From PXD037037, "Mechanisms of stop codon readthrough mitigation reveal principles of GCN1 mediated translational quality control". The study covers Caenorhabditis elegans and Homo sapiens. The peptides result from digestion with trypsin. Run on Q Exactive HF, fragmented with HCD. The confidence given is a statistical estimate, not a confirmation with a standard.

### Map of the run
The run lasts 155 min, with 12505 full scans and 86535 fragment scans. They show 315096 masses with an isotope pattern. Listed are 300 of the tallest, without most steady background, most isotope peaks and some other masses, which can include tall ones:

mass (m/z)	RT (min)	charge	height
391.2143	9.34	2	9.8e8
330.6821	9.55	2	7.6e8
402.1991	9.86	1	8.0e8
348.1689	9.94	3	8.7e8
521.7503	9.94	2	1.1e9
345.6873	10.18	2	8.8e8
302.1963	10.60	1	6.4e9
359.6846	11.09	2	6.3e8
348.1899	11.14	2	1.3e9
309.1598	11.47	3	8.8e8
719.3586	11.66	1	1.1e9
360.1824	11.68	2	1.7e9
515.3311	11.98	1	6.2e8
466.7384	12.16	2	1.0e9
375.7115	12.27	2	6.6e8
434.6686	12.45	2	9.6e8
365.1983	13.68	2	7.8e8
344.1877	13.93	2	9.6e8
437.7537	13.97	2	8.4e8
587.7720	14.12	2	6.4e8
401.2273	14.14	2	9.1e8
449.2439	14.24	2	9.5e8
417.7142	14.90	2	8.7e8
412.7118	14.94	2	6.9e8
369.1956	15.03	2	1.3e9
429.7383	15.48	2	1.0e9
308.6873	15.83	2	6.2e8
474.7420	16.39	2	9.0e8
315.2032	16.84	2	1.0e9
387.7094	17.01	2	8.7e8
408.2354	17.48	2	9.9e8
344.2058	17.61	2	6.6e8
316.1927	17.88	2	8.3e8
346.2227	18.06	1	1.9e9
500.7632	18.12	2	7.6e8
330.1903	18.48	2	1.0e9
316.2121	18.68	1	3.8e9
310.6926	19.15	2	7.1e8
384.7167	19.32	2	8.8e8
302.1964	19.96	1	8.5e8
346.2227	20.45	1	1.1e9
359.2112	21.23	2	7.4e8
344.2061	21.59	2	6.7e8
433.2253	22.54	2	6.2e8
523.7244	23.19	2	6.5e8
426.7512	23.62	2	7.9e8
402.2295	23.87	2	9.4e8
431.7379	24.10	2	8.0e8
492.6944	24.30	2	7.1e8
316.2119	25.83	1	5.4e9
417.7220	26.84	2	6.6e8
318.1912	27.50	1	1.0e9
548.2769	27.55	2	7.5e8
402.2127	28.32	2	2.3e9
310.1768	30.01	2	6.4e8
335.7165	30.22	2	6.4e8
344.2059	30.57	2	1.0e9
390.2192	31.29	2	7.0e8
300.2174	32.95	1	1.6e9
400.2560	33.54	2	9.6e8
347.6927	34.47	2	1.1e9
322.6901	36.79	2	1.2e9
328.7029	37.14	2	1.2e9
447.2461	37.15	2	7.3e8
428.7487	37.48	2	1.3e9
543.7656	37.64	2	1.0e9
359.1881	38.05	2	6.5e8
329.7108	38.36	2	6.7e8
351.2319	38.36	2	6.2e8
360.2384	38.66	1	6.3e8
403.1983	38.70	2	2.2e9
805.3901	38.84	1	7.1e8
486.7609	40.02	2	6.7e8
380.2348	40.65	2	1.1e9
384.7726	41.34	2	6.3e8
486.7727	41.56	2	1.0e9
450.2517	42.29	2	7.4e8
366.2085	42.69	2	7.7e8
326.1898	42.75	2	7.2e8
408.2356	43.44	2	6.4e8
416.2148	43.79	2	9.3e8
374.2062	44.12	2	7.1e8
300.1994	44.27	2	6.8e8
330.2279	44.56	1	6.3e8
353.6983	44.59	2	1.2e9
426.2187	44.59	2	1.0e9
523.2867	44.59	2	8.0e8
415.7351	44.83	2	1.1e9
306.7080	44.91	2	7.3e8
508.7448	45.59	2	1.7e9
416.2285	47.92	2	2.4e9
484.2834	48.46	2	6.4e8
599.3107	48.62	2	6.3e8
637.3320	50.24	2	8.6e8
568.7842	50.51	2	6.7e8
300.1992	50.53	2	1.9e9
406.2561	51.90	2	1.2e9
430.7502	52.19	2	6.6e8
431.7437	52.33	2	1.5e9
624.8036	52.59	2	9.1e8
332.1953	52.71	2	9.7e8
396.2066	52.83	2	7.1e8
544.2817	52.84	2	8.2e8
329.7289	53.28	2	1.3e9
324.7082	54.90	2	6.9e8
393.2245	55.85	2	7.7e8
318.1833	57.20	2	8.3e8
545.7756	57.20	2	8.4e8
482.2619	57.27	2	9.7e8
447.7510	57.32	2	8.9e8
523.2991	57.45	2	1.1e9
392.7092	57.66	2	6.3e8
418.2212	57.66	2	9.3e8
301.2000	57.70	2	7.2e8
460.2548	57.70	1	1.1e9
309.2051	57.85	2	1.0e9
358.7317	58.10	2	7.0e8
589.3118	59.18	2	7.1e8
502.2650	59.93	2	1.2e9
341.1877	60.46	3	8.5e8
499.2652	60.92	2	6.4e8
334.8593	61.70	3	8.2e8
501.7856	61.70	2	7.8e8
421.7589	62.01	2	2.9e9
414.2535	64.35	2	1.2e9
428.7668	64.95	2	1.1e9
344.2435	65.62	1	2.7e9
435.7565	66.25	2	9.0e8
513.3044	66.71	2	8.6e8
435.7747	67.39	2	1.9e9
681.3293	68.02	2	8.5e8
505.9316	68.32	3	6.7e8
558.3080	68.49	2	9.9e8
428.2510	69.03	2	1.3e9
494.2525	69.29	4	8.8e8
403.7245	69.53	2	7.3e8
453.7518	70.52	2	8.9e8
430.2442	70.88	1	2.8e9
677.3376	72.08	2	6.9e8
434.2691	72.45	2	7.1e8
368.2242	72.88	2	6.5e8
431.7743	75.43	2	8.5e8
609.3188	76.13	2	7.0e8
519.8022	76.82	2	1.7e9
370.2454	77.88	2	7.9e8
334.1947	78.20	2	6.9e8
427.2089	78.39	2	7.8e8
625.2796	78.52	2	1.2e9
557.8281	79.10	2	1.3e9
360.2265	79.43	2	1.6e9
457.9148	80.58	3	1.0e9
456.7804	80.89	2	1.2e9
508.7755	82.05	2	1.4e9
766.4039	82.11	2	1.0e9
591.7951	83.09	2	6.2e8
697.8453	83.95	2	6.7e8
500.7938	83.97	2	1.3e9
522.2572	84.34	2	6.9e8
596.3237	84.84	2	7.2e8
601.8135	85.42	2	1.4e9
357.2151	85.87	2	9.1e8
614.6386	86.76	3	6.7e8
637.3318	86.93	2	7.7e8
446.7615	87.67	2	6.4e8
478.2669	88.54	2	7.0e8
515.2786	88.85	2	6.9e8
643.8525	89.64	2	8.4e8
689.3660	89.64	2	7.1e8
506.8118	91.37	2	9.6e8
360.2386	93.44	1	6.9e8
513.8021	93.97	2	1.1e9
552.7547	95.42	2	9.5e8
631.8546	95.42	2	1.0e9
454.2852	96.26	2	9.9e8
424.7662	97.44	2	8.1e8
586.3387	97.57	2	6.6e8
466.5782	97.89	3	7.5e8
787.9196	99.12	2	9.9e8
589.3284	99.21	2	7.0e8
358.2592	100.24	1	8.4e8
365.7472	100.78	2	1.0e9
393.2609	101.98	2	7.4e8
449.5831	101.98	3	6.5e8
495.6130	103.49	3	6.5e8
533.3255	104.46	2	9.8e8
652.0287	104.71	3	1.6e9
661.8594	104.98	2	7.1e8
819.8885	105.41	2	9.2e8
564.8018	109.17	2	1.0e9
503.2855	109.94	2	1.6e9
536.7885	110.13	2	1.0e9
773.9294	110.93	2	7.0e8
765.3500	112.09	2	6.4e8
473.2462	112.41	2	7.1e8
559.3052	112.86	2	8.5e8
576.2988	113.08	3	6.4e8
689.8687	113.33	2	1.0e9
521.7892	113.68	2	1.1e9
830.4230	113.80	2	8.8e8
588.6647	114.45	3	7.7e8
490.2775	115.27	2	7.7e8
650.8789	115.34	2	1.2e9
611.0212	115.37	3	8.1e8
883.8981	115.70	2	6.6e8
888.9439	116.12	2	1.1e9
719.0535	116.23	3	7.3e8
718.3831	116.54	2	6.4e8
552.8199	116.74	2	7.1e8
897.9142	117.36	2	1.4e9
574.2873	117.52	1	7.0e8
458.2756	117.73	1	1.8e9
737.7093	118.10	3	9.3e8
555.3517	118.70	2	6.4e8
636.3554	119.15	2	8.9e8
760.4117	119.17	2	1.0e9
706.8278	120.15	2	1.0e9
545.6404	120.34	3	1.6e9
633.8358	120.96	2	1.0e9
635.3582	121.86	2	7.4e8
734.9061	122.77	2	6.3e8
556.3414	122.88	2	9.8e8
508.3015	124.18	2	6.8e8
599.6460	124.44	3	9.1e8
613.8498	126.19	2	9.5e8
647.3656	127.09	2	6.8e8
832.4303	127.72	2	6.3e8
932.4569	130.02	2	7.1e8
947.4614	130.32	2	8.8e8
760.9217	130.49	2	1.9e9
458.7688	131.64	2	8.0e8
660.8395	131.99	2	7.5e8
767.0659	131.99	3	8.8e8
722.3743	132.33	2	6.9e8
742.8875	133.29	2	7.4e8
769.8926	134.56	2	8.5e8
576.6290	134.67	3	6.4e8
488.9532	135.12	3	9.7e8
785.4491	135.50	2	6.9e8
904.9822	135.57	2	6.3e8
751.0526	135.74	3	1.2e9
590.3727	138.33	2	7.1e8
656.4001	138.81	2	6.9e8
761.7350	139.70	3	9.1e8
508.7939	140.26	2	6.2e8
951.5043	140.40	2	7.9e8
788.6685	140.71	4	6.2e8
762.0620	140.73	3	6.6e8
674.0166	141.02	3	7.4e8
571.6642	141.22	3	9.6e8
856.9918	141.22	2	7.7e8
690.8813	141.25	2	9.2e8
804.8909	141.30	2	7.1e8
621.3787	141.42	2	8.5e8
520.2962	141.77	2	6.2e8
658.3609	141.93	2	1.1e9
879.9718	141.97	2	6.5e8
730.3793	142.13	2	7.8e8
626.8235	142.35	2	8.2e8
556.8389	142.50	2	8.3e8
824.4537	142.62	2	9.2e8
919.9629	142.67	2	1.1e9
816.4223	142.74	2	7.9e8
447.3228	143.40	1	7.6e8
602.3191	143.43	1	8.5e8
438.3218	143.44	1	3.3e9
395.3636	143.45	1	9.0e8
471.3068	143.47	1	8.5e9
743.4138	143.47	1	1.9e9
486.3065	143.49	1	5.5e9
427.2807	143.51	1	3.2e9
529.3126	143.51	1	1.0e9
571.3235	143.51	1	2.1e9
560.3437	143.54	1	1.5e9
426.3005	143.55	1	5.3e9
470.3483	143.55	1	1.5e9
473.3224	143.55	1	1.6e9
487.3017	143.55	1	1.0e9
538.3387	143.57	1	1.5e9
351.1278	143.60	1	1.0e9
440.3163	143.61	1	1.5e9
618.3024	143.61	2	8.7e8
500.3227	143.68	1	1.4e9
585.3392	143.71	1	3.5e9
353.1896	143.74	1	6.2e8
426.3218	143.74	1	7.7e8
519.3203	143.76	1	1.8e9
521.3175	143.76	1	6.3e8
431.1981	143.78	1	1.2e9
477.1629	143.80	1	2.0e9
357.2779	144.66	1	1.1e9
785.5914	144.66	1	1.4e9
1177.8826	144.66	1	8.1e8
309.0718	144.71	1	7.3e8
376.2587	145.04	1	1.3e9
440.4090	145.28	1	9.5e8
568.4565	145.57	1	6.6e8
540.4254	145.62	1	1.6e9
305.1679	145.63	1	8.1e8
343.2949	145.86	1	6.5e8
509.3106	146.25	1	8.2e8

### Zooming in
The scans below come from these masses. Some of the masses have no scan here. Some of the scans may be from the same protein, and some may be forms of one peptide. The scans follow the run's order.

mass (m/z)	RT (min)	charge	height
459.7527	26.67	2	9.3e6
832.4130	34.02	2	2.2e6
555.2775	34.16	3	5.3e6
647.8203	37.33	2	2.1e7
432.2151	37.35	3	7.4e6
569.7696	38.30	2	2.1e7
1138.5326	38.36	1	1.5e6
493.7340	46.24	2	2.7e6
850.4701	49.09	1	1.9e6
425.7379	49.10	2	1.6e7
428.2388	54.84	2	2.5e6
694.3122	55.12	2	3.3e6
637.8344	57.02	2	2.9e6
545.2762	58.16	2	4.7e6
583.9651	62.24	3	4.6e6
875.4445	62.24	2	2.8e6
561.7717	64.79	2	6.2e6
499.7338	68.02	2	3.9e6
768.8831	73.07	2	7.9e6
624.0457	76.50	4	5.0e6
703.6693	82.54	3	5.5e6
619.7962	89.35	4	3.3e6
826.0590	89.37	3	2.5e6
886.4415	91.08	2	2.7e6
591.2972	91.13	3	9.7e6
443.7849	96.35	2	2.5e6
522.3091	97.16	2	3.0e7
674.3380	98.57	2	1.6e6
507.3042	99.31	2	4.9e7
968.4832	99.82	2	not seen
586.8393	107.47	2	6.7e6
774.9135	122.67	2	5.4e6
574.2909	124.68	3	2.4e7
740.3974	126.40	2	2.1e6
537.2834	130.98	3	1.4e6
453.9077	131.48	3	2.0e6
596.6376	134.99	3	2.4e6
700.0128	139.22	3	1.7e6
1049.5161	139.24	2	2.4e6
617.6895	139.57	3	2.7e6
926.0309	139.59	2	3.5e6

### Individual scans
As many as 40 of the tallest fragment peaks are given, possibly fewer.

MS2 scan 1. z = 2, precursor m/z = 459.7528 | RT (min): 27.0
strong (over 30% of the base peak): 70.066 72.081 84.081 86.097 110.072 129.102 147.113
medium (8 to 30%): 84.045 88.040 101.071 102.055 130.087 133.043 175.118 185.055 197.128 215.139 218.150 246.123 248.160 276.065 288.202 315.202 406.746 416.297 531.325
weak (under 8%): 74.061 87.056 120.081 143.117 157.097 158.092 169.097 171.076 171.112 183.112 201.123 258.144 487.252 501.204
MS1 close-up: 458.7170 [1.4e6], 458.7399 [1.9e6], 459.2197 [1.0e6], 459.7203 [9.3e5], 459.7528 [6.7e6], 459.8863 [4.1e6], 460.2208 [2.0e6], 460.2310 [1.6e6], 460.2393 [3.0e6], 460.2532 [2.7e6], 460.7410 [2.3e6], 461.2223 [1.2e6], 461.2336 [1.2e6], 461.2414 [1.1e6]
Explained peaks: nothing assigned
Potential peptides: unknown

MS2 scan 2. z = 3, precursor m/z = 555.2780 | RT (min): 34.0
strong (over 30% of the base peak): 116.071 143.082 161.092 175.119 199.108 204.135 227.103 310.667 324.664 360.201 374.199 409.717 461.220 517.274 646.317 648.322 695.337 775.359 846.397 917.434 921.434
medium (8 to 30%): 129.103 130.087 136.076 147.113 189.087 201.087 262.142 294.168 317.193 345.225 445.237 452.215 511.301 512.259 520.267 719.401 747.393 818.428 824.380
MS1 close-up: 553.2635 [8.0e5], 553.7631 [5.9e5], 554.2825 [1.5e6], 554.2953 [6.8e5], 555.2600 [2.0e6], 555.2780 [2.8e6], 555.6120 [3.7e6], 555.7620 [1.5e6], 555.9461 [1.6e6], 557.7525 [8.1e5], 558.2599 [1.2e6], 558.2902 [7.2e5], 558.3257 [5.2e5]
Explained peaks:
mz,ion
175.119,y1
317.193,y3
517.274,y5
646.317,y6
775.359,y7
846.397,y8
917.434,y9
294.168,b2
520.267,b4
648.322,b5
324.664,b5++
747.393,b6
374.199,b6++
818.428,b7
409.717,b7++
445.237,b8++
143.082,int(AA)
199.108,int(PE-CO)
201.087,int(AE)
227.103,int(PE)
Potential peptides: {"HRPEQVAAEEAEAAR": "high"}

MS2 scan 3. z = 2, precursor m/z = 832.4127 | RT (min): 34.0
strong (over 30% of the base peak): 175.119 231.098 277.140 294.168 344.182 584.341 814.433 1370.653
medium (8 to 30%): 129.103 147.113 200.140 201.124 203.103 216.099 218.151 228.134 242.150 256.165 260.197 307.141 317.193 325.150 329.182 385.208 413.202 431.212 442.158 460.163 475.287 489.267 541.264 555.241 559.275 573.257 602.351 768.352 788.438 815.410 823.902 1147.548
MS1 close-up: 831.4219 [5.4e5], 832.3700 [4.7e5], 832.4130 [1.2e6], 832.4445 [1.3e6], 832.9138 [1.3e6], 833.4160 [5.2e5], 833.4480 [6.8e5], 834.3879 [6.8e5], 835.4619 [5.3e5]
Same neutral mass as scan 2, at another charge and at about the same time. The peaks in common include scan 2's b2, y1 and y3.
Explained peaks:
mz,ion
175.119,y1
317.193,y3
1370.653,y13
294.168,b2
1147.548,b10
277.140,b2-NH3
823.902,prec-NH3++
242.150,int(VAA)
Potential peptides: {"HRPEQVAAEEAEAAR": "fairly high"}

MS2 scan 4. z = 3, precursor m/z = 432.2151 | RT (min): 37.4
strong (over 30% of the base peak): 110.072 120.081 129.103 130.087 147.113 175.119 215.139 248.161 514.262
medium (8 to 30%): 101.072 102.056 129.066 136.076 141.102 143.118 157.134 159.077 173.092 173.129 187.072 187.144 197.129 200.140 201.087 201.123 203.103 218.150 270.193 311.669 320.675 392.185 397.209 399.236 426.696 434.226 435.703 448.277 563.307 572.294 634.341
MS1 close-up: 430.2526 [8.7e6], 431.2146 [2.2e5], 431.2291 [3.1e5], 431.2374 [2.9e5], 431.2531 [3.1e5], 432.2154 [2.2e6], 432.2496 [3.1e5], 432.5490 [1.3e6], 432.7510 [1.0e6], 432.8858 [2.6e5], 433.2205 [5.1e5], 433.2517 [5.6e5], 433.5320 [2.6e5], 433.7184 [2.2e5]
Explained peaks:
mz,ion
147.113,y1
248.161,y2
448.277,y4
563.307,y5
634.341,y6
270.193,b2
399.236,b3
514.262,b4
129.103,y1-H2O
130.087,y1-NH3
102.056,Imm-E
Potential peptides: {"RLEDM[+15.9949]ADSITK": "high"}

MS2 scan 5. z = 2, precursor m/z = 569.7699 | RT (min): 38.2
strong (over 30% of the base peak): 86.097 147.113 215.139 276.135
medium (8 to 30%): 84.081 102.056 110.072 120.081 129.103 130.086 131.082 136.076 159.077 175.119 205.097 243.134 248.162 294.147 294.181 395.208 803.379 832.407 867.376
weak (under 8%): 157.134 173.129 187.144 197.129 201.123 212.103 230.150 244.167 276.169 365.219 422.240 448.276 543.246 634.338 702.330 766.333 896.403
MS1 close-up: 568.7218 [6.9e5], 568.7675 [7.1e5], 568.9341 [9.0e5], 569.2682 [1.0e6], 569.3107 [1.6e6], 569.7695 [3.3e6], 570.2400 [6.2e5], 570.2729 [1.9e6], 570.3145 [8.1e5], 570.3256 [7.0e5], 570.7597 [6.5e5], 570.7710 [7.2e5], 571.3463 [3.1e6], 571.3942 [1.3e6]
Compared with scan 4, the neutral mass is about 156.10 Da lighter. Shared peaks include scan 4's y1, y2, y4 and y6. Moved by the same mass: that scan's b3 to 243.134 (b2 here).
Explained peaks:
mz,ion
147.113,y1
248.162,y2
448.276,y4
634.338,y6
896.403,y8
243.134,b2
129.103,y1-H2O
130.086,y1-NH3
230.150,y2-H2O
832.407,y8-CH4SO
215.139,a2
84.081,Imm-K-NH3
86.097,Imm-L/I
102.056,Imm-E
Potential peptides: {"LEDM[+15.9949]ADSITK": "high"}

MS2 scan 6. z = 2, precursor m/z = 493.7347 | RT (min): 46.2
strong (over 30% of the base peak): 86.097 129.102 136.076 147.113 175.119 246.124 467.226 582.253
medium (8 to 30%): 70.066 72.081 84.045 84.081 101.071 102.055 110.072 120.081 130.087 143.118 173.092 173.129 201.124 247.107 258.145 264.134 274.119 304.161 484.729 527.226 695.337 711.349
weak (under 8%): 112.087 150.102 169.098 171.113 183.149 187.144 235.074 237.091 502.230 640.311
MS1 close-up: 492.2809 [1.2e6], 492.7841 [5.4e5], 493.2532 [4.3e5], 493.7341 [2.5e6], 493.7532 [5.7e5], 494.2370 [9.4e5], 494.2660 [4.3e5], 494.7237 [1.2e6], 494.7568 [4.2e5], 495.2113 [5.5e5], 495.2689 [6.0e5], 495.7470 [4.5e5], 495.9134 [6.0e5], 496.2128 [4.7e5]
Explained peaks:
mz,ion
175.119,y1
304.161,y2
467.226,y3
582.253,y4
695.337,y5
274.119,b2-H2O
502.230,b4-H2O
101.071,a1
264.134,a2
484.729,prec-H2O++
84.045,Imm-E-H2O
86.097,Imm-L/I
102.055,Imm-E
112.087,Imm-R-NH3
136.076,Imm-Y
Potential peptides: {"QYIDYER": "high"}

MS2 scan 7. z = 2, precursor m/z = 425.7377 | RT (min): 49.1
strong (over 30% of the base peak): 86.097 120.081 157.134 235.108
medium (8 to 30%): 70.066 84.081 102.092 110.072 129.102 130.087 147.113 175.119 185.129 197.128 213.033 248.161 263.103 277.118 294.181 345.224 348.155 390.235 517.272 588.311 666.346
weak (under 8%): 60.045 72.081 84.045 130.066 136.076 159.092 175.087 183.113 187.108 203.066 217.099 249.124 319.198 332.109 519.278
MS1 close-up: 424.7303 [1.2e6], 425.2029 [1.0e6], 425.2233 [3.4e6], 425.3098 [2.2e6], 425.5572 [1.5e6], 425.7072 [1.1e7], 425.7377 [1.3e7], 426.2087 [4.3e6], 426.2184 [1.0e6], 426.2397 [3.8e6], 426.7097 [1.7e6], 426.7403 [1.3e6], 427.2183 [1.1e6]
Explained peaks:
mz,ion
147.113,y1
248.161,y2
319.198,y3
390.235,y4
519.278,y5
666.346,y6
185.129,b2
129.102,y1-H2O
130.087,y1-NH3
187.108,y4-NH3++
157.134,a2
249.124,int(FE-CO)
277.118,int(FE)
348.155,int(FEA)
84.045,Imm-E-H2O
84.081,Imm-K-NH3
86.097,Imm-L/I
120.081,Imm-F
Potential peptides: {"AIFEAATK": "high"}

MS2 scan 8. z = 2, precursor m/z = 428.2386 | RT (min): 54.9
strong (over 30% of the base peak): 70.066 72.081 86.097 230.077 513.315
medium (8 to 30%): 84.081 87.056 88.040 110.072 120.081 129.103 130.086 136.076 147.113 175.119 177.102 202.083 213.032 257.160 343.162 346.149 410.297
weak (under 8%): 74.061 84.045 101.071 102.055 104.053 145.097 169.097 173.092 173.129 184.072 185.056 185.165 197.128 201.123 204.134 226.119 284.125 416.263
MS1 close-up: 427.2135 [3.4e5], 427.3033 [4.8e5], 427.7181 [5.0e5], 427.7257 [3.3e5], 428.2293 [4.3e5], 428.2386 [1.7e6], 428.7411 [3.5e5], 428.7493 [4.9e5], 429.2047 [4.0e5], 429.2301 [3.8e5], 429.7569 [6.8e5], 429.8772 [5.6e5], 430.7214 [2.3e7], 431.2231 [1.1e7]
Explained peaks:
mz,ion
175.119,y1
416.263,y4
513.315,y5
257.160,y5++
230.077,b2
343.162,b3
87.056,a1
202.083,a2
226.119,int(PGA)
70.066,Imm-P
86.097,Imm-L/I
88.040,Imm-D
Potential peptides: {"NDLPGALR": "fairly high"}

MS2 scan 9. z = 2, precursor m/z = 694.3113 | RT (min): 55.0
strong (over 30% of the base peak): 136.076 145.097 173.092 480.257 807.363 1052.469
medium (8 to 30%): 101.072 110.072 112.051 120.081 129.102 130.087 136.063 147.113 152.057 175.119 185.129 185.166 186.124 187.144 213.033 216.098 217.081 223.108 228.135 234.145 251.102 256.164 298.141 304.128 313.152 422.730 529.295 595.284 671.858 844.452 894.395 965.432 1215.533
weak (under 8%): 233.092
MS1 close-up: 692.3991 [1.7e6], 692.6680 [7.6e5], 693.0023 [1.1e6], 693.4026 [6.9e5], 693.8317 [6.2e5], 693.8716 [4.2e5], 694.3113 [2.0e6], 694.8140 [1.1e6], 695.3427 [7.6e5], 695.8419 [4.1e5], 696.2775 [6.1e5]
Explained peaks:
mz,ion
175.119,y1
480.257,y4
595.284,y5
807.363,y7
894.395,y8
965.432,y9
1052.469,y10
1215.533,y11
173.092,b2
145.097,a2
223.108,int(YS-CO)
233.092,int(YS-H2O)
251.102,int(YS)
120.081,Imm-F
136.076,Imm-Y
Potential peptides: {"TAYSASPDDGTFR": "high"}

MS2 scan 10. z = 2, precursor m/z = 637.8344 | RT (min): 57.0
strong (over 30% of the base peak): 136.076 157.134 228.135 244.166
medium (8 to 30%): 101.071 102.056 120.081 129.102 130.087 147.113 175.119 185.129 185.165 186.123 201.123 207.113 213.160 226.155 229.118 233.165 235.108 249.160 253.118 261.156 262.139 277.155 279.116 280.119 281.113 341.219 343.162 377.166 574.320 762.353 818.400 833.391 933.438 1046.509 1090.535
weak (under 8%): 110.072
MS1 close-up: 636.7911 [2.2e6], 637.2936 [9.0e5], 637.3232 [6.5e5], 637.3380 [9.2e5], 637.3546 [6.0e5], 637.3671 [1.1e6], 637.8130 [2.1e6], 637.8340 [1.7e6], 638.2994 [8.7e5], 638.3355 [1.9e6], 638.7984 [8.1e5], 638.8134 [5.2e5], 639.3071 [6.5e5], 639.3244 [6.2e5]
Explained peaks:
mz,ion
147.113,y1
261.156,y2
574.320,y5
1090.535,y10
185.129,b2
129.102,y1-H2O
130.087,y1-NH3
157.134,a2
244.166,a3
343.162,int(ENV)
102.056,Imm-E
Potential peptides: {"ALSSENVAEINK": "fairly high"}

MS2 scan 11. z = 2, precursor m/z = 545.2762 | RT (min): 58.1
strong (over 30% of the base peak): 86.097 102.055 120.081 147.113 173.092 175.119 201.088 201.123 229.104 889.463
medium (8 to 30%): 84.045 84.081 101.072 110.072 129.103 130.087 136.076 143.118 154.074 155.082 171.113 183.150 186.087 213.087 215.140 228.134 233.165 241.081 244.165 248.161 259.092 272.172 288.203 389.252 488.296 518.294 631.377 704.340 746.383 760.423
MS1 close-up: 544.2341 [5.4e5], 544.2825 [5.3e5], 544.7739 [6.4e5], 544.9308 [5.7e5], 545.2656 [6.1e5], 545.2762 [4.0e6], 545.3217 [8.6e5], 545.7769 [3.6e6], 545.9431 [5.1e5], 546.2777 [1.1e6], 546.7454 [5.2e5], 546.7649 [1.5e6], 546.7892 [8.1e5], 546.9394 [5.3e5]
Explained peaks:
mz,ion
175.119,y1
288.203,y2
389.252,y3
518.294,y4
631.377,y5
760.423,y6
889.463,y7
201.088,b2
173.092,a2
84.045,Imm-E-H2O
86.097,Imm-L/I
102.055,Imm-E
Potential peptides: {"AEEELETLR": "high"}

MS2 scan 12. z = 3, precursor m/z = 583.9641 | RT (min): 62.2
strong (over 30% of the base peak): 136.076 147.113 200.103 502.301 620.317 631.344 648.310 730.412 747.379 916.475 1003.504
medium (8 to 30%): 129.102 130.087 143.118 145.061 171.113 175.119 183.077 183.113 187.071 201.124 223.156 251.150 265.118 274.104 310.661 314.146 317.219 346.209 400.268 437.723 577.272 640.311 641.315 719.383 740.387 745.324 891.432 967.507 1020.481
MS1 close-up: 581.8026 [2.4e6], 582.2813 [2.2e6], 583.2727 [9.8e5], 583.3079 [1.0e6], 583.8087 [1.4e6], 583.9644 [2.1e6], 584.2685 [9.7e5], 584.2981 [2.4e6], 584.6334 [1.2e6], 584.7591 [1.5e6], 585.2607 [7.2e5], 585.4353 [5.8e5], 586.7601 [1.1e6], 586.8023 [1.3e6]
Explained peaks:
mz,ion
147.113,y1
317.219,y3
502.301,y5
631.344,y6
730.412,y7
916.475,y9
1003.504,y10
577.272,b5
648.310,b6
747.379,b7
891.432,b9
1020.481,b10
129.102,y1-H2O
130.087,y1-NH3
620.317,a6
719.383,a7
143.118,int(AV-CO)
145.061,int(SG)
171.113,int(AV)
187.071,int(GE)
274.104,int(SGE)
136.076,Imm-Y
Potential peptides: {"GREAYAVSGEVEGQGLK": "high"}

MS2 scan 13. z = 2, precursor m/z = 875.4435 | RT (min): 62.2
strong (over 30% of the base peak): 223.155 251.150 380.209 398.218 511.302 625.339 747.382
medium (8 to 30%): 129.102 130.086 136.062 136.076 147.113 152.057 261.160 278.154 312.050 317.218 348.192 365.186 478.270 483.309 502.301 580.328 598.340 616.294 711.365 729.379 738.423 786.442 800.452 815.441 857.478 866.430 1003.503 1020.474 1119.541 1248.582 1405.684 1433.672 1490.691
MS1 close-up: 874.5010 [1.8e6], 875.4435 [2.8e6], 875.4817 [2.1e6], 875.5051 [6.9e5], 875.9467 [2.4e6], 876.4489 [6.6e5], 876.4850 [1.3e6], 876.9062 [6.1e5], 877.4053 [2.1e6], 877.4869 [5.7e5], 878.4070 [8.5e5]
The same neutral mass as scan 12, at another charge and at about the same time. Recurring here: that scan's b7, b10, y1, y3, y5 and y10.
Explained peaks:
mz,ion
147.113,y1
317.218,y3
502.301,y5
1003.503,y10
747.382,b7
1020.474,b10
1119.541,b11
1248.582,b12
1433.672,b14
1490.691,b15
129.102,y1-H2O
130.086,y1-NH3
866.430,prec-H2O++
136.076,Imm-Y
Potential peptides: {"GREAYAVSGEVEGQGLK": "fairly high"}

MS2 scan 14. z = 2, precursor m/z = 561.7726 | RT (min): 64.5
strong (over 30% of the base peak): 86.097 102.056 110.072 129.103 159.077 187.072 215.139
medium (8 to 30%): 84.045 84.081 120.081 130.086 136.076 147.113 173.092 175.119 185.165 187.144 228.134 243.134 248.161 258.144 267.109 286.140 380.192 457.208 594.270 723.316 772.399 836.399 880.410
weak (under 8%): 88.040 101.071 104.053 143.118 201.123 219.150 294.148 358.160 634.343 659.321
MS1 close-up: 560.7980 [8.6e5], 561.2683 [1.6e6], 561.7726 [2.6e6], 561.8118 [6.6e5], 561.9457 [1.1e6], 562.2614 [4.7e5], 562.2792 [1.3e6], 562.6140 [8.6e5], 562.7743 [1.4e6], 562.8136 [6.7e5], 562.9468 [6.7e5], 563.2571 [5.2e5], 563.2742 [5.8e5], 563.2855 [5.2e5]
Relative to scan 5, this peptide measures about 15.99 Da lighter. Recurring here: scan 5's b2, y1, y2 and y6. Moved by the same mass: scan 5's y8 to 880.410.
Explained peaks:
mz,ion
147.113,y1
248.161,y2
634.343,y6
880.410,y8
243.134,b2
358.160,b3
129.103,y1-H2O
130.086,y1-NH3
215.139,a2
84.045,Imm-E-H2O
84.081,Imm-K-NH3
86.097,Imm-L/I
88.040,Imm-D
102.056,Imm-E
104.053,Imm-M
Potential peptides: {"LEDMADSITK": "fairly high"}

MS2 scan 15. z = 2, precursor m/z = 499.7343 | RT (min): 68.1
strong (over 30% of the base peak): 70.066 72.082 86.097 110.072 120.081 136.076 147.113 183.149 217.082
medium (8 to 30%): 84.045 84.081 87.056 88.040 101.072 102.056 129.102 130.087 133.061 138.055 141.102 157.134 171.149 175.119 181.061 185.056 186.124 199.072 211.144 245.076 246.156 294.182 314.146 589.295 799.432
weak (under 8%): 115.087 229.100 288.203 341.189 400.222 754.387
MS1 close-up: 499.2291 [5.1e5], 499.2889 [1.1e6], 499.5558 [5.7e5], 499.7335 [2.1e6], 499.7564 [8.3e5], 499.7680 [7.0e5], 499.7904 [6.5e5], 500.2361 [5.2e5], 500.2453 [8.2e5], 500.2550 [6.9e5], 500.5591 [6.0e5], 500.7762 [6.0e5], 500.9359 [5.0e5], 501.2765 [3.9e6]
Explained peaks:
mz,ion
147.113,y1
294.182,y2
754.387,y6
245.076,b2
129.102,y1-H2O
130.087,y1-NH3
88.040,a1
217.082,a2
314.146,int(ANQ)
84.045,Imm-E-H2O
84.081,Imm-K-NH3
87.056,Imm-N
101.072,Imm-Q
102.056,Imm-E
120.081,Imm-F
Potential peptides: {"DEANQFFK": "fairly high"}

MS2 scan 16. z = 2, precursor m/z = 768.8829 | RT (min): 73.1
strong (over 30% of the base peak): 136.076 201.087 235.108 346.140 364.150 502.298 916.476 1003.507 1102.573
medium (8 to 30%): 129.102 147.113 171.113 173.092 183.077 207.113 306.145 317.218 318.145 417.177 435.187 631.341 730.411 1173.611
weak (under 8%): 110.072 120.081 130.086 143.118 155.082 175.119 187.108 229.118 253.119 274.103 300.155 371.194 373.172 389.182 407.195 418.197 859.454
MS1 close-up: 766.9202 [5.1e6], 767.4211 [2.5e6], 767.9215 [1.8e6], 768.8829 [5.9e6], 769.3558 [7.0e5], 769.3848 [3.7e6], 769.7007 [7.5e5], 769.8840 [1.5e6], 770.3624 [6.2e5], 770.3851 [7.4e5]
Relative to scan 12, the neutral mass is about 213.12 Da lighter. Shared peaks include scan 12's y1, y3, y5, y6, y7, y9 and y10. Shifted by that mass: that scan's b5 to 364.150 (b3 here), b6 to 435.187 (b4 here).
Explained peaks:
mz,ion
147.113,y1
317.218,y3
502.298,y5
631.341,y6
730.411,y7
859.454,y8
916.476,y9
1003.507,y10
1102.573,y11
1173.611,y12
201.087,b2
364.150,b3
435.187,b4
129.102,y1-H2O
130.086,y1-NH3
183.077,b2-H2O
346.140,b3-H2O
417.177,b4-H2O
173.092,a2
407.195,a4
143.118,int(AV-CO)
171.113,int(AV)
187.108,int(VS)
207.113,int(AY-CO)
229.118,int(EV)
235.108,int(AY)
274.103,int(SGE)
306.145,int(AYA)
373.172,int(VSGE)
136.076,Imm-Y
Potential peptides: {"EAYAVSGEVEGQGLK": "high"}

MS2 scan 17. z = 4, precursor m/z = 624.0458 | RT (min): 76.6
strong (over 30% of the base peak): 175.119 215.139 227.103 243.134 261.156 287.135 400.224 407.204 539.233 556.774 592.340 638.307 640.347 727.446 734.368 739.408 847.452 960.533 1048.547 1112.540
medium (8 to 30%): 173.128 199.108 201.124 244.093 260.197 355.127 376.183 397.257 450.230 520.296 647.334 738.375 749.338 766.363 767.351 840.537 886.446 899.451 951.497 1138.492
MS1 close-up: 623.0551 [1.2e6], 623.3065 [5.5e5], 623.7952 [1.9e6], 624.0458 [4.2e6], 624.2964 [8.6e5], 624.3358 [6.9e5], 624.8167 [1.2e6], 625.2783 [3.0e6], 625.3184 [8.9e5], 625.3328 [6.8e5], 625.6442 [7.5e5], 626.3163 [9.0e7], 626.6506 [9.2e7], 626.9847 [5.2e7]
Explained peaks:
mz,ion
260.197,y2
397.257,y3
640.347,y5
739.408,y6
886.446,y7
1112.540,y9
556.774,y9++
243.134,b2
1048.547,y9-CH4SO
215.139,a2
Potential peptides: {"IEGASHWVQQDEPEM[+15.9949]VNEHIK selected as M+1": "fairly high"}

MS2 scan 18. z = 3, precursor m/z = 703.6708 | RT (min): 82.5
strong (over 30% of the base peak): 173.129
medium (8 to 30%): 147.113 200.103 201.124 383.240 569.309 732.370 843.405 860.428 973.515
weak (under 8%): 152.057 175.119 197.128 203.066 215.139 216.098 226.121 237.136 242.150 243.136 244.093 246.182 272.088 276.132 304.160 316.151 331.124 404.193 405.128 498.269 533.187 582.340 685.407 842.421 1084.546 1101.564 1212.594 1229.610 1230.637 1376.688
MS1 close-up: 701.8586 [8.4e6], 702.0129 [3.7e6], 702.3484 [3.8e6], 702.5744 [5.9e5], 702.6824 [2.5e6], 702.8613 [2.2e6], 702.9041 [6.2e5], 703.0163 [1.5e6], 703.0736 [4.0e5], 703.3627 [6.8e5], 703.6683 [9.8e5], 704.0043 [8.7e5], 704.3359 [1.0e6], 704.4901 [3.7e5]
Explained peaks:
mz,ion
147.113,y1
246.182,y2
383.240,y3
498.269,y4
569.309,y5
732.370,y6
860.428,y7
973.515,y8
1101.564,y9
1376.688,y11
201.124,b2
316.151,b3
842.421,y7-H2O
843.405,y7-NH3
1084.546,y9-NH3
1212.594,y10-NH3
173.129,a2
203.066,int(DS)
216.098,int(DQ-CO)
237.136,int(HV)
242.150,int(QI)
244.093,int(DQ)
331.124,int(SDQ)
404.193,int(QFQ)
405.128,int(DSSD)
Potential peptides: {"TVDSSDQFQQIQYADHVK": "high"}

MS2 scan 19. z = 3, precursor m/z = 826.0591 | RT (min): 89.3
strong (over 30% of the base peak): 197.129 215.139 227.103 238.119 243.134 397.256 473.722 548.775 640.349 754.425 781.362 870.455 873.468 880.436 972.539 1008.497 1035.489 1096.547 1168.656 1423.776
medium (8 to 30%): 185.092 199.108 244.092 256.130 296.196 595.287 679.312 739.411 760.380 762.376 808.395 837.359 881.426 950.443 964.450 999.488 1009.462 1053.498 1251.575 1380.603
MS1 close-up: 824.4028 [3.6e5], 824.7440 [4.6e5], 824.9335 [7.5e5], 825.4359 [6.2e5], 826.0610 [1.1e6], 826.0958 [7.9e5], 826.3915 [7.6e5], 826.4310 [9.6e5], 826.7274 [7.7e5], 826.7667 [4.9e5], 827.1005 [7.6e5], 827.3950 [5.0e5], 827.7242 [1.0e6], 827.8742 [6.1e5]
Explained peaks:
mz,ion
397.256,y3
640.349,y5
739.411,y6
870.455,y7
999.488,y8
1096.547,y9
548.775,y9++
1053.498,y17++
243.134,b2
595.287,b6
781.362,b7
880.436,b8
1008.497,b9
1251.575,b11
1380.603,b12
215.139,a2
199.108,int(EP-CO)
227.103,int(EP)
244.092,int(QD)
Potential peptides: {"IEGASHWVQQDEPEMVNEHIK": "high"}

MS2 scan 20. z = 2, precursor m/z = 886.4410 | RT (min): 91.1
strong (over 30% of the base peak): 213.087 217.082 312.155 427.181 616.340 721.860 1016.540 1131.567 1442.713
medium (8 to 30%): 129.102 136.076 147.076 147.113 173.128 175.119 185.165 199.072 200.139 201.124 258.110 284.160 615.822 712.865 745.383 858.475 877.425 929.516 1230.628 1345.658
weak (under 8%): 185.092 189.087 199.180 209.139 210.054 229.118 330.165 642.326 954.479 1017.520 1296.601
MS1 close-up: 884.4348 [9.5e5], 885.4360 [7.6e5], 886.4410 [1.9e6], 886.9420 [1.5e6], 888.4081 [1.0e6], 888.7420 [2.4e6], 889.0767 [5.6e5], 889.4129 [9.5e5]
Explained peaks:
mz,ion
147.113,y1
616.340,y5
745.383,y6
858.475,y7
929.516,y8
1016.540,y9
1131.567,y10
1230.628,y11
615.822,y11++
1345.658,y12
1442.713,y13
721.860,y13++
217.082,b2
330.165,b3
129.102,y1-H2O
712.865,y13-H2O++
199.072,b2-H2O
312.155,b3-H2O
189.087,a2
877.425,prec-H2O++
173.128,int(SI-CO)
185.092,int(PD-CO)
201.124,int(SI)
213.087,int(PD)
427.181,int(PDVD)
Potential peptides: {"ESIPDVDSALEPTRDK": "high"}

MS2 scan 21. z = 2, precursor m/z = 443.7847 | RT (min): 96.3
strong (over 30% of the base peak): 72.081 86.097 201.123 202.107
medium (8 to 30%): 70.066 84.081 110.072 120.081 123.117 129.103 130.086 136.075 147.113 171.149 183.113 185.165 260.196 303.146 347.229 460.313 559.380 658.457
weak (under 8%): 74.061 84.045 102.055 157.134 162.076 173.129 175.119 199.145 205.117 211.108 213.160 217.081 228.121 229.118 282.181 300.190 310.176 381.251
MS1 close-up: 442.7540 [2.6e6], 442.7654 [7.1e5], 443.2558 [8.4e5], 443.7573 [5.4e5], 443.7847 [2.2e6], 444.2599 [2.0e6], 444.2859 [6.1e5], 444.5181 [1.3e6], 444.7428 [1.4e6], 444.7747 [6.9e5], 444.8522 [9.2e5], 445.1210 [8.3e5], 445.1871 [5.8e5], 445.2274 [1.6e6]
Explained peaks:
mz,ion
147.113,y1
260.196,y2
347.229,y3
460.313,y4
559.380,y5
229.118,b2
129.103,y1-H2O
130.086,y1-NH3
211.108,b2-H2O
310.176,b3-H2O
102.055,a1
201.123,a2
300.190,a3
171.149,int(VV-CO)
185.165,int(VL-CO)
199.145,int(VV)
213.160,int(VL)
72.081,Imm-V
84.045,Imm-E-H2O
84.081,Imm-K-NH3
86.097,Imm-L/I
Potential peptides: {"EVVVLSLK": "high"}

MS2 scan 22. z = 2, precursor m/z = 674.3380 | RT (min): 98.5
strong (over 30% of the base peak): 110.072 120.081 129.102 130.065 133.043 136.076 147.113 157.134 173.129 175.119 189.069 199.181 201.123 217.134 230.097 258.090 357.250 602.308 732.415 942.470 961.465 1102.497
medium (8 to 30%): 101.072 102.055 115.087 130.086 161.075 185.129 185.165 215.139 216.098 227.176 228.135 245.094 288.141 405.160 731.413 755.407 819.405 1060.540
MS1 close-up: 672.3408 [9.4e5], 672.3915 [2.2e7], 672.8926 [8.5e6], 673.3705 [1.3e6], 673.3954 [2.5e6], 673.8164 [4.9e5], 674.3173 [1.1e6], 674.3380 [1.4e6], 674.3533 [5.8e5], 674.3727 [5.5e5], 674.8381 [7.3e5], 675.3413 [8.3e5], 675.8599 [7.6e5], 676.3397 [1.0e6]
Explained peaks:
mz,ion
147.113,y1
357.250,y3
961.465,y9
1060.540,y10
189.069,b2
288.141,b3
129.102,y1-H2O
130.086,y1-NH3
161.075,a2
102.055,Imm-E
Potential peptides: {"GMVVDAMTGEPIK": "fairly high"}

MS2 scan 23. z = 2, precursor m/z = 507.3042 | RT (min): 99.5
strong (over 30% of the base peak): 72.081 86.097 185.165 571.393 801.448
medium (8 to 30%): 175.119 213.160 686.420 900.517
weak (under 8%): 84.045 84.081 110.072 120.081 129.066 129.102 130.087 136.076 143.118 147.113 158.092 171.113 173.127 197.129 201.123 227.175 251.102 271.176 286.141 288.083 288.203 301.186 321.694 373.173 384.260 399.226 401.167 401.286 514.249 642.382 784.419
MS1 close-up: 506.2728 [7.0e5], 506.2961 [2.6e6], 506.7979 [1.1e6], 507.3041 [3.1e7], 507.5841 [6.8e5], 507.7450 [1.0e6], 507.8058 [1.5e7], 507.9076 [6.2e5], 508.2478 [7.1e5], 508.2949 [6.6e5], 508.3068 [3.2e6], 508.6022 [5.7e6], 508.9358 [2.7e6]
Explained peaks: nothing assigned
Potential peptides: unknown

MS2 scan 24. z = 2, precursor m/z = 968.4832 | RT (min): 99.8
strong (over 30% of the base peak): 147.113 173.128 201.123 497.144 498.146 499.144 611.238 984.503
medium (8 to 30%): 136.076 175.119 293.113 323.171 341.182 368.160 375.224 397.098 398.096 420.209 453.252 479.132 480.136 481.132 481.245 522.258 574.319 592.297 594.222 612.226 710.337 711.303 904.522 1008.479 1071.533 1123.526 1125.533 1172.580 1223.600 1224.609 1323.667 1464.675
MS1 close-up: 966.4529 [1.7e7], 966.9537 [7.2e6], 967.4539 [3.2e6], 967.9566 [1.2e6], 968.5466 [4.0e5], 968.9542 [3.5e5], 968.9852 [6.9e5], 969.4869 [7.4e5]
Explained peaks:
mz,ion
147.113,y1
574.319,y5
984.503,y9
1071.533,y10
1172.580,y11
1464.675,y13
201.123,b2
173.128,a2
136.076,Imm-Y
Potential peptides: {"SLISAYETSPPTDAEVQK": "fairly high"}

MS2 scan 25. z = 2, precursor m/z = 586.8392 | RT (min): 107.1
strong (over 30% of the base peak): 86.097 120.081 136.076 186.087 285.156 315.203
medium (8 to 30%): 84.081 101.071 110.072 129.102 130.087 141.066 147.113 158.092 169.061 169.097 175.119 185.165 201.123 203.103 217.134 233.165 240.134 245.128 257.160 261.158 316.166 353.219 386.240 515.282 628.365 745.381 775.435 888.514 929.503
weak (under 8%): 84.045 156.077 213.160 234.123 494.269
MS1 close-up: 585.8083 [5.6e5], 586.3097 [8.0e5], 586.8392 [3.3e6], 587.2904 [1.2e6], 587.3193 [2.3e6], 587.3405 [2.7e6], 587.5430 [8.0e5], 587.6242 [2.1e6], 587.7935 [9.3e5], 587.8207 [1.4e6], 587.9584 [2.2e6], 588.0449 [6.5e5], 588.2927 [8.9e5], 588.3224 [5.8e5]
Explained peaks:
mz,ion
147.113,y1
315.203,y3
386.240,y4
515.282,y5
628.365,y6
775.435,y7
888.514,y8
186.087,b2
285.156,b3
129.102,y1-H2O
130.087,y1-NH3
201.123,y2-NH3
169.061,b2-NH3
158.092,a2
257.160,a3
169.097,int(AP)
185.165,int(VI-CO)
213.160,int(VI)
233.165,int(IF-CO)
240.134,int(APA)
261.158,int(IF)
84.045,Imm-E-H2O
84.081,Imm-K-NH3
86.097,Imm-L/I
120.081,Imm-F
Potential peptides: {"ANVIFLEAPAK": "high"}

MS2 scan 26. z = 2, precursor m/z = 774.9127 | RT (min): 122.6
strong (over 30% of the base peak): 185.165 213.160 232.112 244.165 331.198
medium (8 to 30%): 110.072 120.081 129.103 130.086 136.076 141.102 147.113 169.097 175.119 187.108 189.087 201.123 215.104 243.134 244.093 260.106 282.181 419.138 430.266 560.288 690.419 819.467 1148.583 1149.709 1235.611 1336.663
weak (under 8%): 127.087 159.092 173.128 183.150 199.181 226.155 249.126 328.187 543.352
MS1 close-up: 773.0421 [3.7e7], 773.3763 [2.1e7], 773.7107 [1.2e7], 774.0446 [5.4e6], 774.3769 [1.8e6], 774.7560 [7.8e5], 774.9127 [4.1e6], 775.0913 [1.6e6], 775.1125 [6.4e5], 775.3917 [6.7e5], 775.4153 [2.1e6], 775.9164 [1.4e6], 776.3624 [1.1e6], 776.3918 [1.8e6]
Explained peaks:
mz,ion
147.113,y1
244.165,y2
331.198,y3
430.266,y4
543.352,y5
690.419,y6
819.467,y7
1148.583,y10
1235.611,y11
1336.663,y12
213.160,b2
129.103,y1-H2O
130.086,y1-NH3
226.155,y2-H2O
185.165,a2
169.097,int(VS-H2O)
173.128,int(VT-CO)
187.108,int(VS)
189.087,int(TS)
201.123,int(VT)
215.104,int(DV)
419.138,int(TSDD)
120.081,Imm-F
Potential peptides: {"IVTSDDVEFIVSPK": "high"}

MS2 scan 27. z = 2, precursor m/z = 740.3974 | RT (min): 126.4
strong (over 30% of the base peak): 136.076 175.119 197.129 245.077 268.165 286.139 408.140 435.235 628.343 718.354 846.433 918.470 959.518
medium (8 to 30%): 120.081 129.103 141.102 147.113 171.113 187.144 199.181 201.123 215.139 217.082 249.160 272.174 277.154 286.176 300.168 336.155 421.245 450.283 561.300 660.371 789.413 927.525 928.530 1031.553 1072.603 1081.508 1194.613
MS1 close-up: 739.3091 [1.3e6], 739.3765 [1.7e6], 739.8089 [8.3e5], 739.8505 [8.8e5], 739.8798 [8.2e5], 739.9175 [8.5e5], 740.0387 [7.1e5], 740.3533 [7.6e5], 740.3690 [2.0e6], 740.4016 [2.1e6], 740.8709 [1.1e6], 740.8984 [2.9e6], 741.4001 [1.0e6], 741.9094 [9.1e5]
Explained peaks:
mz,ion
175.119,y1
272.174,y2
435.235,y3
718.354,y6
918.470,y8
1031.553,y9
1194.613,y10
215.139,b2
286.176,b3
197.129,b2-H2O
268.165,b3-H2O
187.144,a2
336.155,int(TAY)
136.076,Imm-Y
Potential peptides: {"LTAYISIPADYPR": "high"}
Another precursor seems to contribute: DEYLIGEVVASER [z=2] - b2 245.077, b3 408.140, y5 561.300, y6 660.371, y7 789.413, y8 846.433, y9 959.518, y10 1072.603

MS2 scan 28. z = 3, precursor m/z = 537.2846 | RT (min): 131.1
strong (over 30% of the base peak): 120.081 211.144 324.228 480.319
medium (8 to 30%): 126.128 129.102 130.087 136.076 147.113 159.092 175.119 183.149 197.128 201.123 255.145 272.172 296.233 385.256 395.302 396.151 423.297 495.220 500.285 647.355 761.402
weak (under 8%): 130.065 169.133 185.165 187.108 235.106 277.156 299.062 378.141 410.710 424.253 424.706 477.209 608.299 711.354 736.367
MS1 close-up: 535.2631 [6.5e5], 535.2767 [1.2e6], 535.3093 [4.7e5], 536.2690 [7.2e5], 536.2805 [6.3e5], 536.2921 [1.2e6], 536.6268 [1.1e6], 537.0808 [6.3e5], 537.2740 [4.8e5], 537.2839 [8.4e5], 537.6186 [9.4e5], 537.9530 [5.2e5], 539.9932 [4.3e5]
Explained peaks:
mz,ion
175.119,y1
272.172,y2
385.256,y3
500.285,y4
647.355,y5
761.402,y6
396.151,b3
495.220,b4
608.299,b5
736.367,b6
255.145,y2-NH3
378.141,b3-H2O
477.209,b4-H2O
120.081,Imm-F
Potential peptides: {"EEHVLQLNFDIPR": "high"}

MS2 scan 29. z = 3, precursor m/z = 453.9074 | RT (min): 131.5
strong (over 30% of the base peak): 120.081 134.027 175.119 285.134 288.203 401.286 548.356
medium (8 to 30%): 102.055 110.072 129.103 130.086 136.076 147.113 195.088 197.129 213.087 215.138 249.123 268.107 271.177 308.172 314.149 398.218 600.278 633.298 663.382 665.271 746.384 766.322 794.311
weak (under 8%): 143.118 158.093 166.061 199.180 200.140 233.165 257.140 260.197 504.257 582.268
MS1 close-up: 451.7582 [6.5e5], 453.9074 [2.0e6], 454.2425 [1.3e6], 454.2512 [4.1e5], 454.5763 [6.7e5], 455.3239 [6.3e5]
Explained peaks:
mz,ion
175.119,y1
288.203,y2
401.286,y3
548.356,y4
663.382,y5
285.134,b2
398.218,b3
600.278,b5
158.093,y1-NH3
271.177,y2-NH3
582.268,b5-H2O
257.140,a2
213.087,int(DP)
110.072,Imm-H
120.081,Imm-F
Potential peptides: {"FHLSDPDFLLR": "high"}

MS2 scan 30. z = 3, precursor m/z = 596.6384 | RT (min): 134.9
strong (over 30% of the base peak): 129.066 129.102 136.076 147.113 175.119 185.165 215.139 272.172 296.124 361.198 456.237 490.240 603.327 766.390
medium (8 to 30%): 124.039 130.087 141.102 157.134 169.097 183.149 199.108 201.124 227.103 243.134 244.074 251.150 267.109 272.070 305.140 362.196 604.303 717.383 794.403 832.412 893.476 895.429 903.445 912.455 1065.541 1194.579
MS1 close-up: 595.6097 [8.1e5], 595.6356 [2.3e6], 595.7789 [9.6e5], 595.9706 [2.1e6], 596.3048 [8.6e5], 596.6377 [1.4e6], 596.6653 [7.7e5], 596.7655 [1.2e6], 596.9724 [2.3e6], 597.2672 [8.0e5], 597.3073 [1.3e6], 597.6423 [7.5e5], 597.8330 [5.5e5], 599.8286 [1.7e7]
Explained peaks:
mz,ion
175.119,y1
361.198,y2
490.240,y3
603.327,y4
766.390,y5
895.429,y6
1065.541,y8
1194.579,y9
243.134,b2
794.403,b7
893.476,b8
215.139,a2
251.150,int(LH)
267.109,int(HE)
136.076,Imm-Y
Potential peptides: {"LETLHEAVEYIEWR": "high"}

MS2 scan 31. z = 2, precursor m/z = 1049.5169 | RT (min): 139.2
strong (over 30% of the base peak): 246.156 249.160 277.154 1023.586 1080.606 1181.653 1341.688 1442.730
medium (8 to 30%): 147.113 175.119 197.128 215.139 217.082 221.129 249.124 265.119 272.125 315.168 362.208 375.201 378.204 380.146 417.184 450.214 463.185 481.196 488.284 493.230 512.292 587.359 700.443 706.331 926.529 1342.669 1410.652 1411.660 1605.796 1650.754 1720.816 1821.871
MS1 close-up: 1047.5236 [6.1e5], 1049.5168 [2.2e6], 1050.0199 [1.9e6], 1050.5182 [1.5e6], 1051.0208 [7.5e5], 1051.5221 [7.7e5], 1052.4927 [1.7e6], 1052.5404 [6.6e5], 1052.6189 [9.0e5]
Explained peaks:
mz,ion
175.119,y1
246.156,y2
375.201,y3
488.284,y4
587.359,y5
700.443,y6
926.529,y8
1023.586,y9
512.292,y9++
1080.606,y10
1181.653,y11
1341.688,y12
1442.730,y13
1605.796,y14
1720.816,y15
1821.871,y16
277.154,b2
378.204,b3
493.230,b4
249.160,a2
197.128,int(IT-H2O)
215.139,int(IT)
217.082,int(TD)
265.119,int(YT)
380.146,int(TDY)
481.196,int(TDYT)
Potential peptides: {"YITDYTC[+57.0215]TGPPELVLEAR": "high"}

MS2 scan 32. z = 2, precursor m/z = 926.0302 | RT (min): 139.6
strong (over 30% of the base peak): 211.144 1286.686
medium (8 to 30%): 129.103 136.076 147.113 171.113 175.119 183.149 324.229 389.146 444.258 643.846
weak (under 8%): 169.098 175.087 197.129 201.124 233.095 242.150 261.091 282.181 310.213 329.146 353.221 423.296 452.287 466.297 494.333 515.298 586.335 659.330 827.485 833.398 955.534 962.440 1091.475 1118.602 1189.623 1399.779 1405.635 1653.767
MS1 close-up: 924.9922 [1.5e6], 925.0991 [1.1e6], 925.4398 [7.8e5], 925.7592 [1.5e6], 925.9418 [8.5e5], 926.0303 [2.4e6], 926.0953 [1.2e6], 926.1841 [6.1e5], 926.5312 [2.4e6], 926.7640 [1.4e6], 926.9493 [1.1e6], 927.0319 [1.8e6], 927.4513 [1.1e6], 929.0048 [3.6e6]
Explained peaks:
mz,ion
175.119,y1
444.258,y4
515.298,y5
586.335,y6
827.485,y8
955.534,y9
1118.602,y10
1189.623,y11
1286.686,y12
643.846,y12++
1399.779,y13
171.113,b2
242.150,b3
452.287,b5
169.098,int(AP)
183.149,int(PL-CO)
211.144,int(PL)
282.181,int(APL)
324.229,int(PLL)
353.221,int(AAPL)
136.076,Imm-Y
Potential peptides: {"VAAPLLPAYQQLAAPATR": "high"}

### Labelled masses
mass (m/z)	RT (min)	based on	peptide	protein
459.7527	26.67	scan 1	unlabelled	-
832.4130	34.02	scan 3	HRPEQVAAEEAEAAR	lin-28
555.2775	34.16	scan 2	HRPEQVAAEEAEAAR	lin-28
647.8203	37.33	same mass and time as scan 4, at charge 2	RLEDM[+15.9949]ADSITK	tmed-10
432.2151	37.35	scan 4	RLEDM[+15.9949]ADSITK	tmed-10
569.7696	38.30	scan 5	LEDM[+15.9949]ADSITK	tmed-10
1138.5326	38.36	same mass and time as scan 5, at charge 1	LEDM[+15.9949]ADSITK	tmed-10
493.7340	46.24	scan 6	QYIDYER	Xenotropic and polytropic retrovirus receptor 1 homolog (Q9XX10)
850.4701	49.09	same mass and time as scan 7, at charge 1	AIFEAATK	gtbp-1
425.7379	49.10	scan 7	AIFEAATK	gtbp-1
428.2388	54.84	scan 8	NDLPGALR	mma-1
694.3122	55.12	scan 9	TAYSASPDDGTFR	egl-21
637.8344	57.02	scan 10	ALSSENVAEINK	WSN domain-containing protein (O01777)
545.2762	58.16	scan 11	AEEELETLR	rfp-1
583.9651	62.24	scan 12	GREAYAVSGEVEGQGLK	lin-28
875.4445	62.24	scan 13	GREAYAVSGEVEGQGLK	lin-28
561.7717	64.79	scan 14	LEDMADSITK	tmed-10
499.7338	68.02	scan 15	DEANQFFK	pph-5
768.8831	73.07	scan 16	EAYAVSGEVEGQGLK	lin-28
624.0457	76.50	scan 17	IEGASHWVQQDEPEM[+15.9949]VNEHIK selected as M+1	ceeh-1
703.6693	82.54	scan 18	TVDSSDQFQQIQYADHVK	abt-4
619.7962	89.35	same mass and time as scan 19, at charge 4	IEGASHWVQQDEPEMVNEHIK	ceeh-1
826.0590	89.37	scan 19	IEGASHWVQQDEPEMVNEHIK	ceeh-1
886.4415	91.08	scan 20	ESIPDVDSALEPTRDK	dli-1
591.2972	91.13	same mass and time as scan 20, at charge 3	ESIPDVDSALEPTRDK	dli-1
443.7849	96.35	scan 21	EVVVLSLK	mma-1
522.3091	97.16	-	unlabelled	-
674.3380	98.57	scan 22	GMVVDAMTGEPIK	egl-21
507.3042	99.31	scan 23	unlabelled	-
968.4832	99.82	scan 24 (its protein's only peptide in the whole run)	SLISAYETSPPTDAEVQK	ced-12 (rests on one peptide)
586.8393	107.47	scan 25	ANVIFLEAPAK	Carboxypeptidase (K8ESM2)
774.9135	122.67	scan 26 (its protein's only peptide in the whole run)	IVTSDDVEFIVSPK	skr-5 (rests on one peptide)
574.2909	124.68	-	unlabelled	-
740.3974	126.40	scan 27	LTAYISIPADYPR	thoc-5
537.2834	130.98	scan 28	EEHVLQLNFDIPR	abt-4
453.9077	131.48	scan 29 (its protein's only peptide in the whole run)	FHLSDPDFLLR	ditrans,polycis-polyprenyl diphosphate synthase [(2E,6E)-farnesyldiphosphate specific] (Q20118) (rests on one peptide)
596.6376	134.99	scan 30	LETLHEAVEYIEWR	mma-1
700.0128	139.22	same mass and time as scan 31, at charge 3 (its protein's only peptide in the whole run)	YITDYTC[+57.0215]TGPPELVLEAR	plpp-1.2 (rests on one peptide)
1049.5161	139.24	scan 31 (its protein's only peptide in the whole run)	YITDYTC[+57.0215]TGPPELVLEAR	plpp-1.2 (rests on one peptide)
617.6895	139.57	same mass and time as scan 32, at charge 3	VAAPLLPAYQQLAAPATR	Carboxypeptidase (K8ESM2)
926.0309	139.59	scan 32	VAAPLLPAYQQLAAPATR	Carboxypeptidase (K8ESM2)

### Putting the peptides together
- Scans 2, 3, 12, 13 and 16: 3 peptides of Protein lin-28 (lin-28, P92186). These scans cover residues 111-127 and 188-202 of its 227 residues.
- Scans 4, 5 and 14: 2 peptides of GOLD domain-containing protein (tmed-10, Q20546). These scans cover residues 138-148 of its 204 residues.
- Scans 8, 21 and 30: 3 peptides of Leucine-rich PPR motif-containing protein, mitochondrial (mma-1, Q17974). These scans cover residues 81-94, 710-717 and 881-888 of its 1058 residues.
- Scans 9 and 22: 2 peptides of Carboxypeptidase E (egl-21, O17754). These scans cover residues 253-265 and 365-377 of its 472 residues.
- Scans 18 and 28: 2 peptides of ABC transporter domain-containing protein (abt-4, Q9TXV8). These scans cover residues 555-572 and 1705-1717 of its 1802 residues.
- Scans 25 and 32: 2 peptides of Carboxypeptidase (CELE_Y16B4A.2, K8ESM2). These scans cover residues 493-510 and 1172-1182 of its 2161 residues.